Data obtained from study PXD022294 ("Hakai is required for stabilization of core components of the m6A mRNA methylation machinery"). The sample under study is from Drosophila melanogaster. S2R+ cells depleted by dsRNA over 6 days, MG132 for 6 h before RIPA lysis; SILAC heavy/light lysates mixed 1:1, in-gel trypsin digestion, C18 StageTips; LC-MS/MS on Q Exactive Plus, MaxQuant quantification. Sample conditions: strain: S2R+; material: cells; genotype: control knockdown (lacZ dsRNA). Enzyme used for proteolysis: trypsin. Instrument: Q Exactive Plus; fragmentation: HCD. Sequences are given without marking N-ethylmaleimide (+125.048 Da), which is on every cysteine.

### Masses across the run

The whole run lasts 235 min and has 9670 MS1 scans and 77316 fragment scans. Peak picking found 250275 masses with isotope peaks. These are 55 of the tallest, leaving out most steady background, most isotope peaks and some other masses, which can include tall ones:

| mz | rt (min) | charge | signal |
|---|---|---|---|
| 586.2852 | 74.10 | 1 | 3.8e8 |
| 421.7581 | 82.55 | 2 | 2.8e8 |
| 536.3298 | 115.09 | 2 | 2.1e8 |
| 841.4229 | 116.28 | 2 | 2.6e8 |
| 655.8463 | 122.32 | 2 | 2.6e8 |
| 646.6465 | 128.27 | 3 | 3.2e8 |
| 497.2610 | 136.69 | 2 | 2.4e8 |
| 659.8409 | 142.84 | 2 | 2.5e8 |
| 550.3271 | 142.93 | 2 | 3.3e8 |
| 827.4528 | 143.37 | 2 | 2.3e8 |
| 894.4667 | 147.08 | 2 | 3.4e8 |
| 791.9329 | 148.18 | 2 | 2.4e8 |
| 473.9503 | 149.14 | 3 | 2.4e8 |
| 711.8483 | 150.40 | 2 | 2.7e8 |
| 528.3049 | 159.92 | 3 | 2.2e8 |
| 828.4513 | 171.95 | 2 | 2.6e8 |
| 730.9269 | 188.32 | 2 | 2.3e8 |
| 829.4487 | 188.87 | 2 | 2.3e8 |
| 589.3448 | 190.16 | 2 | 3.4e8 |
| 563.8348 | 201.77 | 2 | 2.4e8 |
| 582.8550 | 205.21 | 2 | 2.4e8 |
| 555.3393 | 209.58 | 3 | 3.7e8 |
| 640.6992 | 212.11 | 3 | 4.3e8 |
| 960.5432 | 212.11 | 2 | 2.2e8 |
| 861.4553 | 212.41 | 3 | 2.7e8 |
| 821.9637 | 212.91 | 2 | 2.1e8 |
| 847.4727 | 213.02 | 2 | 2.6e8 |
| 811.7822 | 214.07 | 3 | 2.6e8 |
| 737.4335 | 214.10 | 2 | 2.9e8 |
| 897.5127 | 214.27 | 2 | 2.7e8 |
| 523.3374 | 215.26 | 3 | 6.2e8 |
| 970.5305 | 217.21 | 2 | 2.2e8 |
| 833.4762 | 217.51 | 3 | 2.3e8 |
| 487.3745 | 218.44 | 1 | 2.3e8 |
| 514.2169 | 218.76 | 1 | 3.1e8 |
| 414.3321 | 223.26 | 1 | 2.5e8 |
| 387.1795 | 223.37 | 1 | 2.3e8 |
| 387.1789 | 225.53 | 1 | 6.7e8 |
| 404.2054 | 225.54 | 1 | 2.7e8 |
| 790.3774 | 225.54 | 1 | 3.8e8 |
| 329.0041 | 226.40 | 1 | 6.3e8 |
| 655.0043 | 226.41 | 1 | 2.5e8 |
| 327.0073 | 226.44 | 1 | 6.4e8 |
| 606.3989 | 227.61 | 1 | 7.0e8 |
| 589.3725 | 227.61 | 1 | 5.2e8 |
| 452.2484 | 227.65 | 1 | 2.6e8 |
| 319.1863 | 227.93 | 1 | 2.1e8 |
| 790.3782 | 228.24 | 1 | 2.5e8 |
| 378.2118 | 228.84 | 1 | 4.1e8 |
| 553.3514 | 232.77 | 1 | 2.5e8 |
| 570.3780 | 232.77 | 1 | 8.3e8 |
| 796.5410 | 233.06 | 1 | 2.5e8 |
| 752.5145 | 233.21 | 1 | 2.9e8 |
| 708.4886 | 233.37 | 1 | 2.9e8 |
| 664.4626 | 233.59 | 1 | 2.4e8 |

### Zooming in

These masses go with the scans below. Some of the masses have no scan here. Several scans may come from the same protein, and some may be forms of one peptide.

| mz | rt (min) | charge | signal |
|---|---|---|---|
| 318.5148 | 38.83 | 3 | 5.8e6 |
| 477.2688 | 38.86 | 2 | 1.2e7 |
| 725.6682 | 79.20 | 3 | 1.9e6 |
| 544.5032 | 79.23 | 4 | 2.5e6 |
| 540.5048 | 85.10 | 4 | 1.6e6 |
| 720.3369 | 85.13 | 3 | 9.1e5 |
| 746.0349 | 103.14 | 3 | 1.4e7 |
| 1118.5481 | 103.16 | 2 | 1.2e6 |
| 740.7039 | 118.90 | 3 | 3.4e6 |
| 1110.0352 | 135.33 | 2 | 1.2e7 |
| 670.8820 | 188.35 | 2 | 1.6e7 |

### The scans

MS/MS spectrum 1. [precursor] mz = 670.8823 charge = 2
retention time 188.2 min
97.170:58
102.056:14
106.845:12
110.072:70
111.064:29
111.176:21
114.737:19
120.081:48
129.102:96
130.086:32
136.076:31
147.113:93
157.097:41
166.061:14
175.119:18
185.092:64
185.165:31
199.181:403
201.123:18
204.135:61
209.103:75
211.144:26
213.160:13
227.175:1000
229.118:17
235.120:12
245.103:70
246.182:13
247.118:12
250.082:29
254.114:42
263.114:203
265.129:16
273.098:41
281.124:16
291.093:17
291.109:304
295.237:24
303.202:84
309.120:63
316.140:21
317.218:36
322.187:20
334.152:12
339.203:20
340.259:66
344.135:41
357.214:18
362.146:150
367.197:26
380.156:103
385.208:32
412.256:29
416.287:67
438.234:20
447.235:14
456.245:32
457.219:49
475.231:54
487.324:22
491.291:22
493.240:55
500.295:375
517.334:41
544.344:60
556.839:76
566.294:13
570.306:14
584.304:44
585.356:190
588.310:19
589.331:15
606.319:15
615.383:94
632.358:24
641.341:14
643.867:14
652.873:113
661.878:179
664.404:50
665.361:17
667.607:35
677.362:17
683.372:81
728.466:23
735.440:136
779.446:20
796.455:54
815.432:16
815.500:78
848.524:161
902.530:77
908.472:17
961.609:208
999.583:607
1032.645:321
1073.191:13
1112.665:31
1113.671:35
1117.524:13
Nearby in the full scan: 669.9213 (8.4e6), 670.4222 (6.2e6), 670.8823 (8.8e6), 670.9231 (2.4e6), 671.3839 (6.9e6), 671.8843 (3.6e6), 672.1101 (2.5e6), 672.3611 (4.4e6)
Candidate: [Acetyl]-EHALLAFTLGVK (moderate)
Protein: Elongation factor 1-alpha 1 (eEF1alpha1, P08736) (or a close relative), if the peptide is right
Explained peaks:
E immonium: 102.06
H immonium: 110.07
F immonium: 120.08
y1-H2O: 129.10
y1-NH3: 130.09
y1: 147.11
y2: 246.18
a2: 281.12
b2-H2O: 291.11
y3: 303.20
b2: 309.12
HAL internal: 322.19
b3-H2O: 362.15
b3: 380.16
y4: 416.29
b4-H2O: 475.23
b4: 493.24
y5: 517.33
y11++: 585.36
b5-H2O: 588.31
b5: 606.32
prec-H2O++: 661.88
y6: 664.40
b6: 677.36
y7: 735.44
y8: 848.52
y9: 961.61
y10: 1032.65

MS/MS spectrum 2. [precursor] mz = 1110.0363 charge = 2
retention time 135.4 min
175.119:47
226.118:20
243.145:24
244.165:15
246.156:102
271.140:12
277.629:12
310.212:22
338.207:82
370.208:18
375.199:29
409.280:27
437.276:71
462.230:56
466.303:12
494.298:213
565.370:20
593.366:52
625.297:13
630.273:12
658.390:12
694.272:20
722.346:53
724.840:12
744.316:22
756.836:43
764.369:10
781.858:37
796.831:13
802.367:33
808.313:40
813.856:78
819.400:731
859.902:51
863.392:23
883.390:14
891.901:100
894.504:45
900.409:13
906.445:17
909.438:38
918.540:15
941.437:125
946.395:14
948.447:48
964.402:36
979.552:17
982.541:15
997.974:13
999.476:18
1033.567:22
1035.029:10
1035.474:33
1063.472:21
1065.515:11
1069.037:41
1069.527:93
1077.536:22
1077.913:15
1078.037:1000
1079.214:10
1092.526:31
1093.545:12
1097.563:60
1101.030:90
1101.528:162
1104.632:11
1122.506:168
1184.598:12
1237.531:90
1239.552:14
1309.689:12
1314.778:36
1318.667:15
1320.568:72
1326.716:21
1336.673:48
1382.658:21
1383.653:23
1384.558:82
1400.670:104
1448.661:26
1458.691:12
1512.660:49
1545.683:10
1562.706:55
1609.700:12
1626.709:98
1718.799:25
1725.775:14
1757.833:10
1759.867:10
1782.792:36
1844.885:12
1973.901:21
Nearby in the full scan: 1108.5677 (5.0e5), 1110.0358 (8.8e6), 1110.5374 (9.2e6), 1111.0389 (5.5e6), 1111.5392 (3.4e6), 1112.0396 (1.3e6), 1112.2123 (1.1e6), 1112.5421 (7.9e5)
Candidate: [Gln->pyro-Glu]-QLIVGVNKM[Oxidation]DSSEPPYSEAR (very strong)
Protein: Elongation factor 1-alpha 1 (eEF1alpha1, P08736)
Explained peaks:
y1: 175.12
NK internal: 243.15
y2: 246.16
GVN internal: 271.14
a3: 310.21
b3: 338.21
VGVN internal: 370.21
y3: 375.20
a4: 409.28
b4: 437.28
y4: 462.23
a5: 466.30
b5: 494.30
a6: 565.37
b6: 593.37
y5: 625.30
y6: 722.35
y13-CH4SO++: 724.84
y13++: 756.84
y14-CH4SO++: 781.86
y7-NH3: 802.37
y14++: 813.86
y7: 819.40
y16-CH4SO++: 859.90
y15++: 863.39
y16-NH3++: 883.39
y16++: 891.90
y17-CH4SO++: 909.44
b9-CH4SO: 918.54
y17++: 941.44
y8: 948.45
b9: 982.54
y18++: 997.97
b10-CH4SO: 1033.57
y9: 1035.47
prec-CH4SO++: 1078.04
b10: 1097.56
prec-H2O++: 1101.03
prec-NH3++: 1101.53
y10: 1122.51
b11: 1184.60
y11: 1237.53
y12-CH4SO: 1320.57
b13-CH4SO: 1336.67
b13-H2O: 1382.66
b13-NH3: 1383.65
y12: 1384.56
b13: 1400.67
y13-CH4SO: 1448.66
y13: 1512.66
y14-CH4SO: 1562.71
y14: 1626.71
y16-CH4SO: 1718.80
y15: 1725.78
b16: 1757.83
y16: 1782.79
b17: 1844.89
b18: 1973.90
Another precursor seems to contribute: GPPQQQQAAPLPLPPQPAGSIK [z=2] - b7 764.37, y9 894.50, b9 906.45, y13 1314.78, b13 1326.72

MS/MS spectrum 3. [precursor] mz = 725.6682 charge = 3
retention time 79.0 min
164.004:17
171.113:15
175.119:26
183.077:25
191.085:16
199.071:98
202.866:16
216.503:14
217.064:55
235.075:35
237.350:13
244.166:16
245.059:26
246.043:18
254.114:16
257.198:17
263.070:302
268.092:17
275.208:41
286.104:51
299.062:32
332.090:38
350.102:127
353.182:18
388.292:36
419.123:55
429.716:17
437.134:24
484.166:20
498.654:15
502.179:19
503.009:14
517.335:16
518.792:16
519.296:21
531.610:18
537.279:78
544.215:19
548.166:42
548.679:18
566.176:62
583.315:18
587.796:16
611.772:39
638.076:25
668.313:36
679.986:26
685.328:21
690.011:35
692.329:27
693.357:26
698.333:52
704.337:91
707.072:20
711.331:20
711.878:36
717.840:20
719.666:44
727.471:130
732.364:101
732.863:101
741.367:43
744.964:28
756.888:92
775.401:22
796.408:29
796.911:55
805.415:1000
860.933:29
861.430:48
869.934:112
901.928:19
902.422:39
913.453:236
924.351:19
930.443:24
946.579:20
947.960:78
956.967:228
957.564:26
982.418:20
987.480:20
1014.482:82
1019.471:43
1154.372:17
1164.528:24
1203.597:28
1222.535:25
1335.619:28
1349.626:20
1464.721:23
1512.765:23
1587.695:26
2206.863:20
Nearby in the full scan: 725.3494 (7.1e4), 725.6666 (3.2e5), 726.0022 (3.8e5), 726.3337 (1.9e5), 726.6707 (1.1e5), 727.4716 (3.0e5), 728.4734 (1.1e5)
Candidate: M[Oxidation]DSSEPPYSEARYEEIKK (very strong)
Protein: Elongation factor 1-alpha 1 (eEF1alpha1, P08736)
Explained peaks:
b2-CH4SO: 199.07
a2: 235.08
b2-H2O: 245.06
y2-H2O: 257.20
b2: 263.07
y2: 275.21
b3-CH4SO: 286.10
b3-H2O: 332.09
b3: 350.10
y3: 388.29
b4-H2O: 419.12
b4: 437.13
b5-CH4SO: 502.18
y4: 517.34
y8++: 518.79
y8++ iso1: 519.30
b5-H2O: 548.17
b5: 566.18
y9++: 583.32
prec-CH4SO+++: 704.34
prec-H2O+++: 719.67
y12++: 756.89
y13-H2O++: 796.41
y13-H2O++ iso1: 796.91
y13++: 805.42
y14-H2O++: 860.93
y14-NH3++: 861.43
y14++: 869.93
y15++: 913.45
y16-H2O++: 947.96
y16++: 956.97
y17++: 1014.48
y12: 1512.77

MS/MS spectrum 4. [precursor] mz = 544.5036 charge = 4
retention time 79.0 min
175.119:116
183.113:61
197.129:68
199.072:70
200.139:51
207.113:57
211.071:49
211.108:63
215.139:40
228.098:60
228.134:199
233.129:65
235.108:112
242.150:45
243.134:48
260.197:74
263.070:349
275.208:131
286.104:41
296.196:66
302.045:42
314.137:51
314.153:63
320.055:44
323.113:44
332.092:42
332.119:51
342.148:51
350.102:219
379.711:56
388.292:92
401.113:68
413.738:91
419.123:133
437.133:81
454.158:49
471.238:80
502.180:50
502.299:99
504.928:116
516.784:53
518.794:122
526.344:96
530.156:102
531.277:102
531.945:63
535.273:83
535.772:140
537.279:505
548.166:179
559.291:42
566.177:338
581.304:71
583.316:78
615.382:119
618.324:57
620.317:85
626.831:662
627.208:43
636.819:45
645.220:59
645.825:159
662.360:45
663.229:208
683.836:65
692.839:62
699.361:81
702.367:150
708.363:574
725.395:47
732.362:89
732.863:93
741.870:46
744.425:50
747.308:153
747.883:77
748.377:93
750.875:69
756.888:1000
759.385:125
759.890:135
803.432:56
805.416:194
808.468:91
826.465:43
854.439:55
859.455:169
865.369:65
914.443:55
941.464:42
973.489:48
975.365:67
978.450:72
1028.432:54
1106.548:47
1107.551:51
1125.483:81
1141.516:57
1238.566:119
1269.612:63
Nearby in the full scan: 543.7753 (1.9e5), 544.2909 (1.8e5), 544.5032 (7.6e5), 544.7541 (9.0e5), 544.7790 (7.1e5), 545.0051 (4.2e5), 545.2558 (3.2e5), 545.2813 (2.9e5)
Same neutral mass as scan 3, at another charge and at about the same time. Shared peaks include scan 3's b4, b5, y2, y3, y8++, y9++, y12++ and y13++.
Candidate: M[Oxidation]DSSEPPYSEARYEEIKK (very strong)
Protein: Elongation factor 1-alpha 1 (eEF1alpha1, P08736)
Explained peaks:
b2-CH4SO: 199.07
EI-CO internal: 215.14
EI internal: 243.13
b2: 263.07
y2: 275.21
b3-CH4SO: 286.10
SEP internal: 314.14
b3-H2O: 332.09
b3: 350.10
y3: 388.29
b4-H2O: 419.12
b4: 437.13
b5-CH4SO: 502.18
y12+++: 504.93
y8++: 518.79
y13+++: 537.28
b5-H2O: 548.17
b5: 566.18
y9++: 583.32
y10++: 626.83
b6-H2O: 645.22
b6: 663.23
y11-H2O++: 699.36
y11++: 708.36
y12-H2O++: 747.88
y12-NH3++: 748.38
y12++: 756.89
y13++: 805.42

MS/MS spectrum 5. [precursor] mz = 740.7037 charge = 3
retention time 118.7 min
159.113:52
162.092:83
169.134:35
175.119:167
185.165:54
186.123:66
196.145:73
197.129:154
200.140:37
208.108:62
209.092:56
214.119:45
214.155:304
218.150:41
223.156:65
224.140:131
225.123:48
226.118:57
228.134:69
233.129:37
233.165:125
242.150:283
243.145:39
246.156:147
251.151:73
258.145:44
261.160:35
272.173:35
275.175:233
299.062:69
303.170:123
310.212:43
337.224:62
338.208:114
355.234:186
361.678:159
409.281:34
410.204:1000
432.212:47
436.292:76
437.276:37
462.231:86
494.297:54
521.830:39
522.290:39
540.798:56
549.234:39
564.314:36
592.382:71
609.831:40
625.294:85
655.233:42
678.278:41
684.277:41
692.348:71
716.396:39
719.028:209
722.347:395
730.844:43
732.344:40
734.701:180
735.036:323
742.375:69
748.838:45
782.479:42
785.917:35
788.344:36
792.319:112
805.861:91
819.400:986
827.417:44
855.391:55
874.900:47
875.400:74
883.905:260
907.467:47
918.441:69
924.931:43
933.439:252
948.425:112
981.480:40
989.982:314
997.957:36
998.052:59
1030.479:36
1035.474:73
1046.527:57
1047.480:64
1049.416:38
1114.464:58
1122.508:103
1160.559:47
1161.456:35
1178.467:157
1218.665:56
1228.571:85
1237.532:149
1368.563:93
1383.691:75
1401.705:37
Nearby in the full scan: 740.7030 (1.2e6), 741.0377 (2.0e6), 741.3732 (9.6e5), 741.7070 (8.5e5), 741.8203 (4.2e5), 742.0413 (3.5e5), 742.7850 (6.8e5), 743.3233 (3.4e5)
Relative to scan 2, the neutral mass is about 1.03 Da heavier. Shared peaks include that scan's y2, y4, y5, y6, y7, y9, y10 and y11. Moved by the same mass: that scan's b13 to 1401.71.
Candidate: QLIVGVNKMDSSEPPYSEAR (very strong)
Protein: Elongation factor 1-alpha 1 (eEF1alpha1, P08736)
Explained peaks:
y1: 175.12
VN-CO internal: 186.12
VN internal: 214.12
a2: 214.16
b2-H2O: 224.14
b2-NH3: 225.12
b2: 242.15
NK internal: 243.15
y2: 246.16
b3-H2O: 337.22
b3-NH3: 338.21
b3: 355.23
y6++: 361.68
y7++: 410.20
b4-H2O: 436.29
b4-NH3: 437.28
y4: 462.23
b5-NH3: 494.30
b10-H2O++: 540.80
b6-H2O: 592.38
y5: 625.29
b13-H2O++: 692.35
y6: 722.35
prec-H2O+++: 734.70
prec-H2O+++ iso1: 735.04
y13++: 748.84
y14++: 805.86
y7: 819.40
y15++: 855.39
y16-H2O++: 874.90
y16-NH3++: 875.40
y16++: 883.91
y17-NH3++: 924.93
y17++: 933.44
y18++: 989.98
y9: 1035.47
y19++: 1046.53
y10: 1122.51
y11: 1237.53
y12: 1368.56
b13-H2O: 1383.69
b13: 1401.71

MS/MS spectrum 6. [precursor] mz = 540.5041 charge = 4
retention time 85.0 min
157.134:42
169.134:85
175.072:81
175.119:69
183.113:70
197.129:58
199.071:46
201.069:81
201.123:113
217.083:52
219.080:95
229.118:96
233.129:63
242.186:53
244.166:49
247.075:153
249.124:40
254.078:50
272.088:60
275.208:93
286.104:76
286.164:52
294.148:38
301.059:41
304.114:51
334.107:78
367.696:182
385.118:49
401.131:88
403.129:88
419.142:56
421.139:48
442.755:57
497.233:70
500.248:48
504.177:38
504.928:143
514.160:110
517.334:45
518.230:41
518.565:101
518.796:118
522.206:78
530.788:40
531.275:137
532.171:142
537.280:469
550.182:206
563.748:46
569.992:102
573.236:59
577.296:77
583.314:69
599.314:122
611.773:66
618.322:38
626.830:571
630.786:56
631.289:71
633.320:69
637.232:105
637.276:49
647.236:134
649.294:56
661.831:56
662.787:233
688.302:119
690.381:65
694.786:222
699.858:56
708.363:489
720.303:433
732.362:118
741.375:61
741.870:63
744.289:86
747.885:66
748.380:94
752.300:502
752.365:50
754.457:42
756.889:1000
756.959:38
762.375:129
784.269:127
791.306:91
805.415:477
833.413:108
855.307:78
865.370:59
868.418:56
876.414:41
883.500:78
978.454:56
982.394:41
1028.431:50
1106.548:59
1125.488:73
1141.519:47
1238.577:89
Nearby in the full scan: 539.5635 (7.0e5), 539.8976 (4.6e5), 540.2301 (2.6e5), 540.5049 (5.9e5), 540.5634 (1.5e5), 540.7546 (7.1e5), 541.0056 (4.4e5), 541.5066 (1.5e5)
Relative to scan 3, the neutral mass is about 16.00 Da lighter. The peaks in common include that scan's y2, y4, y8++, y9++, y12++ and y13++. Shifted by that mass: that scan's b2 to 247.08, b3 to 334.11, b4 to 421.14, b5 to 550.18.
Candidate: MDSSEPPYSEARYEEIKK (very strong)
Protein: Elongation factor 1-alpha 1 (eEF1alpha1, P08736)
Explained peaks:
SS internal: 175.07
SE-H2O internal: 199.07
SE internal: 217.08
a2: 219.08
IK internal: 242.19
b2: 247.08
y2: 275.21
SSE-H2O internal: 286.10
SSE internal: 304.11
b3: 334.11
b4-H2O: 403.13
DSSE internal: 419.14
b4: 421.14
y12+++: 504.93
y4: 517.33
y8++: 518.80
b5-H2O: 532.17
y13+++: 537.28
b5: 550.18
y9++: 583.31
y10-NH3++: 618.32
y10++: 626.83
b6: 647.24
y11++: 708.36
b7: 744.29
y12-H2O++: 747.89
y12-NH3++: 748.38
y12++: 756.89
y13++: 805.42
Another precursor seems to contribute: LDDRVYAM[Oxidation]DCM[Oxidation]K [z=3] - b2 229.12, y2 294.15, b4 500.25, y3 522.21, b5 599.31, y4 637.23, b6 762.38, y5 784.27, b7 833.41, y6 855.31

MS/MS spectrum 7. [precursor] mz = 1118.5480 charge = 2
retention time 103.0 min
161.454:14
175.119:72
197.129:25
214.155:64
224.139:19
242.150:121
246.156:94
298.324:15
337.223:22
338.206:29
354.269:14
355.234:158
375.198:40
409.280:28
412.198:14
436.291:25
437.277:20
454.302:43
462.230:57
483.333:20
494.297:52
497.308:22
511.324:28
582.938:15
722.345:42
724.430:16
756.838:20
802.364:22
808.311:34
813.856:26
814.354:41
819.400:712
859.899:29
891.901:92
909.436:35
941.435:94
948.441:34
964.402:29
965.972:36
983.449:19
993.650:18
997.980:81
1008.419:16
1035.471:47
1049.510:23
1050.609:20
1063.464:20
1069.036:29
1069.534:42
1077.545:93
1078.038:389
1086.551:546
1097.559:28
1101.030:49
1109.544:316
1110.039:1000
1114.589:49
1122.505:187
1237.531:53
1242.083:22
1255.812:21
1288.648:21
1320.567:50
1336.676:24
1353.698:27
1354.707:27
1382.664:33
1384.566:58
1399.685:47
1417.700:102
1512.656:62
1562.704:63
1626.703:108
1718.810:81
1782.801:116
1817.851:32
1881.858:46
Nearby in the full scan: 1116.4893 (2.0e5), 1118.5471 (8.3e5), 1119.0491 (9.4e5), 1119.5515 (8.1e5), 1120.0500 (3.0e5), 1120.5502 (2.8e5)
Relative to scan 5, the neutral mass is about 15.99 Da heavier. Recurring here: scan 5's y1, y2, y4, y6, y7, y9, y10 and y11. Shifted by that mass, divided by the ion's charge: that scan's b13 to 1417.70, y12 to 1384.57, y13++ to 756.84, y14++ to 813.86, y16++ to 891.90.
Candidate: QLIVGVNKM[Oxidation]DSSEPPYSEAR (very strong)
Protein: Elongation factor 1-alpha 1 (eEF1alpha1, P08736)
Explained peaks:
y1: 175.12
a2: 214.16
b2-H2O: 224.14
b2: 242.15
y2: 246.16
b3-H2O: 337.22
b3-NH3: 338.21
b3: 355.23
y3: 375.20
b4-H2O: 436.29
b4-NH3: 437.28
b4: 454.30
y4: 462.23
b5-NH3: 494.30
b5: 511.32
y6: 722.35
b7: 724.43
y13++: 756.84
y7-NH3: 802.36
y14++: 813.86
y14++ iso1: 814.35
y7: 819.40
y16-CH4SO++: 859.90
y16++: 891.90
y17-CH4SO++: 909.44
y17++: 941.44
y8: 948.44
y18-CH4SO++: 965.97
y18++: 997.98
y9: 1035.47
prec-CH4SO++: 1086.55
b10-NH3: 1097.56
prec-H2O++: 1109.54
prec-NH3++: 1110.04
b10: 1114.59
y10: 1122.51
y11: 1237.53
b12: 1288.65
y12-CH4SO: 1320.57
b13-CH4SO: 1353.70
b13-CH4SO iso1: 1354.71
y12: 1384.57
b13-H2O: 1399.69
b13: 1417.70
y13: 1512.66
y14-CH4SO: 1562.70
y14: 1626.70
y16: 1782.80
y17: 1881.86

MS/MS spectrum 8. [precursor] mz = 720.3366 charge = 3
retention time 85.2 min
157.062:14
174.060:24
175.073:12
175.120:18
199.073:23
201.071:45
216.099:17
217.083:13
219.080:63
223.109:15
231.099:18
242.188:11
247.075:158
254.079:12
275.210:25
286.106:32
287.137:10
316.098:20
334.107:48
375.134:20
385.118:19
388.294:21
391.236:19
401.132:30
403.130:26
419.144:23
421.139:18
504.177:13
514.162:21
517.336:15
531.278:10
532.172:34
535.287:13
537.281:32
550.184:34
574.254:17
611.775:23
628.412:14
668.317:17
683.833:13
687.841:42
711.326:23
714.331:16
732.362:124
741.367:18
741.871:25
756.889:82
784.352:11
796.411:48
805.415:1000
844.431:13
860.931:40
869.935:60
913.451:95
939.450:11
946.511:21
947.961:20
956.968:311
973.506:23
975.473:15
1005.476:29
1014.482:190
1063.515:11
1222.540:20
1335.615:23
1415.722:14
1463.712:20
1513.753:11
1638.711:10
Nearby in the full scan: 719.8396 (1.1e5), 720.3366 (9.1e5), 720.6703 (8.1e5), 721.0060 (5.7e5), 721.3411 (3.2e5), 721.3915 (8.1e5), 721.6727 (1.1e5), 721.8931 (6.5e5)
Same neutral mass as scan 6, in a different charge state and at about the same time. Recurring here: scan 6's b2, b3, b4, b5, y2, y4, y12++ and y13++.
Candidate: MDSSEPPYSEARYEEIKK (very strong)
Protein: Elongation factor 1-alpha 1 (eEF1alpha1, P08736)
Explained peaks:
SS-H2O internal: 157.06
SS internal: 175.07
SE-H2O internal: 199.07
SE internal: 217.08
a2: 219.08
IK internal: 242.19
b2: 247.08
y2: 275.21
b3-H2O: 316.10
b3: 334.11
y3: 388.29
b4-H2O: 403.13
DSSE internal: 419.14
b4: 421.14
y4: 517.34
b5-H2O: 532.17
b5: 550.18
PPYSE internal: 574.25
prec-H2O+++: 714.33
y12++: 756.89
y13-H2O++: 796.41
y13++: 805.42
y14-H2O++: 860.93
y14++: 869.94
y15++: 913.45
y16-H2O++: 947.96
y16++: 956.97
y17-H2O++: 1005.48
y17++: 1014.48
y11: 1415.72

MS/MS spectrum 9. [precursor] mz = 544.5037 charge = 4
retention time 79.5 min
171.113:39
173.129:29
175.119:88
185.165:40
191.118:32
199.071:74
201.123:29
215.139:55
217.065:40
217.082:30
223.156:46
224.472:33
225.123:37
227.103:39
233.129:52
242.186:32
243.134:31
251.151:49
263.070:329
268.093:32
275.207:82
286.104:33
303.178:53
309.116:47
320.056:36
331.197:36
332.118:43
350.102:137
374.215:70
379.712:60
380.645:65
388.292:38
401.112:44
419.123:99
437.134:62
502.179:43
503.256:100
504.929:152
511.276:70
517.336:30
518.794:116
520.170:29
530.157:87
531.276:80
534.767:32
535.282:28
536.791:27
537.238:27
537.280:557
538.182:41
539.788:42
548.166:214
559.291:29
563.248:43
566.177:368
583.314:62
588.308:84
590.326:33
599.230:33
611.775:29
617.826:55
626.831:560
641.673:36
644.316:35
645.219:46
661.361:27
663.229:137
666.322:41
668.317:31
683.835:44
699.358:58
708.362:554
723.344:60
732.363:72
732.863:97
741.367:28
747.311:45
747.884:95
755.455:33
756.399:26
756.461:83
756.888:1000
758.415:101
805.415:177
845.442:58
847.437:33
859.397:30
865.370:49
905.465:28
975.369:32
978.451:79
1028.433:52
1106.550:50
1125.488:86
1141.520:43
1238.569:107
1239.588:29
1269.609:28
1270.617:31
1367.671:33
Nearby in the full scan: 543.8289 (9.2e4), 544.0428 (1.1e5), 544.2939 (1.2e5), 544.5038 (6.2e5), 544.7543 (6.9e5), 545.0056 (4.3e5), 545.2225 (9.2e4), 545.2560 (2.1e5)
The same precursor as scan 4 and at about the same time. The peaks in common include scan 4's y8++, y9++, y10++, y11++, y12++, y12+++, y13++ and y13+++.
Candidate: M[Oxidation]DSSEPPYSEARYEEIKK (very strong)
Protein: Elongation factor 1-alpha 1 (eEF1alpha1, P08736)
Explained peaks:
b2-CH4SO: 199.07
EI-CO internal: 215.14
SE internal: 217.08
EI-H2O internal: 225.12
EP internal: 227.10
IK internal: 242.19
EI internal: 243.13
b2: 263.07
y2: 275.21
b3-CH4SO: 286.10
b3: 350.10
y3: 388.29
b4-H2O: 419.12
b4: 437.13
b5-CH4SO: 502.18
y12+++: 504.93
y4: 517.34
y8++: 518.79
y13+++: 537.28
a5: 538.18
b5-H2O: 548.17
b5: 566.18
y9++: 583.31
b6-CH4SO: 599.23
y10-H2O++: 617.83
y10++: 626.83
b6-H2O: 645.22
b6: 663.23
y11-H2O++: 699.36
y11++: 708.36
y12-H2O++: 747.88
y12++: 756.89
y13++: 805.42

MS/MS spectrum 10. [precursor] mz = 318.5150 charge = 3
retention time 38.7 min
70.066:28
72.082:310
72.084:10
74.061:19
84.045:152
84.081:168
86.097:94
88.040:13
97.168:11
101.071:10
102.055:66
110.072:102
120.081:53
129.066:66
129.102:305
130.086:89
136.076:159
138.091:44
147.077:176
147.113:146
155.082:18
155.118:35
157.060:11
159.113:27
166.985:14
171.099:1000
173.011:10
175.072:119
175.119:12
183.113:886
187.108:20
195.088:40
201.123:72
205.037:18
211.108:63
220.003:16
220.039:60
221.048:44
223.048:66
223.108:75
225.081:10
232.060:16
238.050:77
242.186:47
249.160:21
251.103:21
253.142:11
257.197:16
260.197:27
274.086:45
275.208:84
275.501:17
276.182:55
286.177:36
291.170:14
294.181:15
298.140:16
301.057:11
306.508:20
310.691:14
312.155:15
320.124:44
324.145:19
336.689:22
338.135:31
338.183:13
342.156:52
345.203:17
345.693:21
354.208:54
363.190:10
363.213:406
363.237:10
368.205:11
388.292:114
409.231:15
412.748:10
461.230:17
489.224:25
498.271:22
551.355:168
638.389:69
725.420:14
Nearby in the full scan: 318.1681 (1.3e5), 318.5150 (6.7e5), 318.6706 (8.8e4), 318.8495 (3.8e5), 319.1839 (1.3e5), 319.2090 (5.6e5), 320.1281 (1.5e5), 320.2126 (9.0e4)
Candidate: EVSSYIKK (very strong)
Protein: Elongation factor 1-alpha 1 (eEF1alpha1, P08736) (or a close relative)
Explained peaks:
V immonium: 72.08
y1++: 74.06
E-H2O immonium: 84.05
K-NH3 immonium: 84.08
L/I immonium: 86.10
a1: 102.06
y1-H2O: 129.10
y1-NH3: 130.09
Y immonium: 136.08
y1: 147.11
a2: 201.12
b2-H2O: 211.11
y2-H2O: 257.20
y2: 275.21
y7+++: 275.50
y4++: 276.18
b3-H2O: 298.14
y5-H2O++: 310.69
SSY-H2O internal: 320.12
SSY internal: 338.14
y6-H2O++: 354.21
y6++: 363.21
y3: 388.29
y7++: 412.75
y4: 551.36
y5: 638.39
y6: 725.42

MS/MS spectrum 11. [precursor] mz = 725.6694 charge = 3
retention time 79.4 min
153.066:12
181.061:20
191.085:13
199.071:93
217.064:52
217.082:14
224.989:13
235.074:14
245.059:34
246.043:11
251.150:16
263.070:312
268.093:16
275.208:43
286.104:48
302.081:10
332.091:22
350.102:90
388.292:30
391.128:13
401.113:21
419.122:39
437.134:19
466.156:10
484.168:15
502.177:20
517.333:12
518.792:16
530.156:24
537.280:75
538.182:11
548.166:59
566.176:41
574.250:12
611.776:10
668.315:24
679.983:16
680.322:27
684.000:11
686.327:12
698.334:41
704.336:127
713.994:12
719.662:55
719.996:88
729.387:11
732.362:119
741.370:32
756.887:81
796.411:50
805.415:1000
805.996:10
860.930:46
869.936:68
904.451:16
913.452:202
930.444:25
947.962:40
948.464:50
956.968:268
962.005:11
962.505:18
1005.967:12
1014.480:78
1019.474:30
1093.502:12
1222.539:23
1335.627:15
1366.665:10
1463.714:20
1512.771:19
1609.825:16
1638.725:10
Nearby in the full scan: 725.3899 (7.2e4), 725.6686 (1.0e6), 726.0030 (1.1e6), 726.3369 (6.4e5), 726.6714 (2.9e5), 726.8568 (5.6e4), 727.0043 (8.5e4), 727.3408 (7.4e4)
The same neutral mass as scan 9, in a different charge state and at about the same time. Shared peaks include that scan's b4, b5, y2, y3, y4, y8++, y12++ and y13++.
Candidate: M[Oxidation]DSSEPPYSEARYEEIKK (very strong)
Protein: Elongation factor 1-alpha 1 (eEF1alpha1, P08736)
Explained peaks:
b2-CH4SO: 199.07
SE internal: 217.08
a2: 235.07
b2-H2O: 245.06
b2: 263.07
y2: 275.21
b3-CH4SO: 286.10
b3-H2O: 332.09
b3: 350.10
y3: 388.29
b4-H2O: 419.12
b4: 437.13
b5-CH4SO: 502.18
y4: 517.33
y8++: 518.79
a5: 538.18
b5-H2O: 548.17
b5: 566.18
PPYSE internal: 574.25
prec-CH4SO+++: 704.34
prec-H2O+++: 719.66
prec-NH3+++: 720.00
y12++: 756.89
y13-H2O++: 796.41
y13++: 805.42
y14-H2O++: 860.93
y14++: 869.94
y15-H2O++: 904.45
y15++: 913.45
y16-H2O++: 947.96
y16-H2O++ iso1: 948.46
y16++: 956.97
y17-NH3++: 1005.97
y17++: 1014.48
y12: 1512.77
y13: 1609.83

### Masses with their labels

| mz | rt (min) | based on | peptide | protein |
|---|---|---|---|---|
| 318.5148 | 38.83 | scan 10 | EVSSYIKK | eEF1alpha1 (or a close relative) |
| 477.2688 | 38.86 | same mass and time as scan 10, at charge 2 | EVSSYIKK | eEF1alpha1 (or a close relative) |
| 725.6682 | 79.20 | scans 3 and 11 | M[Oxidation]DSSEPPYSEARYEEIKK | eEF1alpha1 |
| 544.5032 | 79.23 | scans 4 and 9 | M[Oxidation]DSSEPPYSEARYEEIKK | eEF1alpha1 |
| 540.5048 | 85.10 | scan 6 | MDSSEPPYSEARYEEIKK | eEF1alpha1 |
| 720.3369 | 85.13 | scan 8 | MDSSEPPYSEARYEEIKK | eEF1alpha1 |
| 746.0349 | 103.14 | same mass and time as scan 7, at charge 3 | QLIVGVNKM[Oxidation]DSSEPPYSEAR | eEF1alpha1 |
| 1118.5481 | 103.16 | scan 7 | QLIVGVNKM[Oxidation]DSSEPPYSEAR | eEF1alpha1 |
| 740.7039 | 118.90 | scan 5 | QLIVGVNKMDSSEPPYSEAR | eEF1alpha1 |
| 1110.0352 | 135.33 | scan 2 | [Gln->pyro-Glu]-QLIVGVNKM[Oxidation]DSSEPPYSEAR | eEF1alpha1 |
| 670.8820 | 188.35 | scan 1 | [Acetyl]-EHALLAFTLGVK (uncertain) | eEF1alpha1 (or a close relative), if the peptide is right |

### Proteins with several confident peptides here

- Scans 2, 3, 4, 5, 6, 7, 8, 9, 10 and 11: 3 peptides of Elongation factor 1-alpha 1 (eEF1alpha1, P08736). These scans cover residues 147-180 of its 463 residues. 1 of the peptides could also come from a close relative. Scan 1 may belong here too.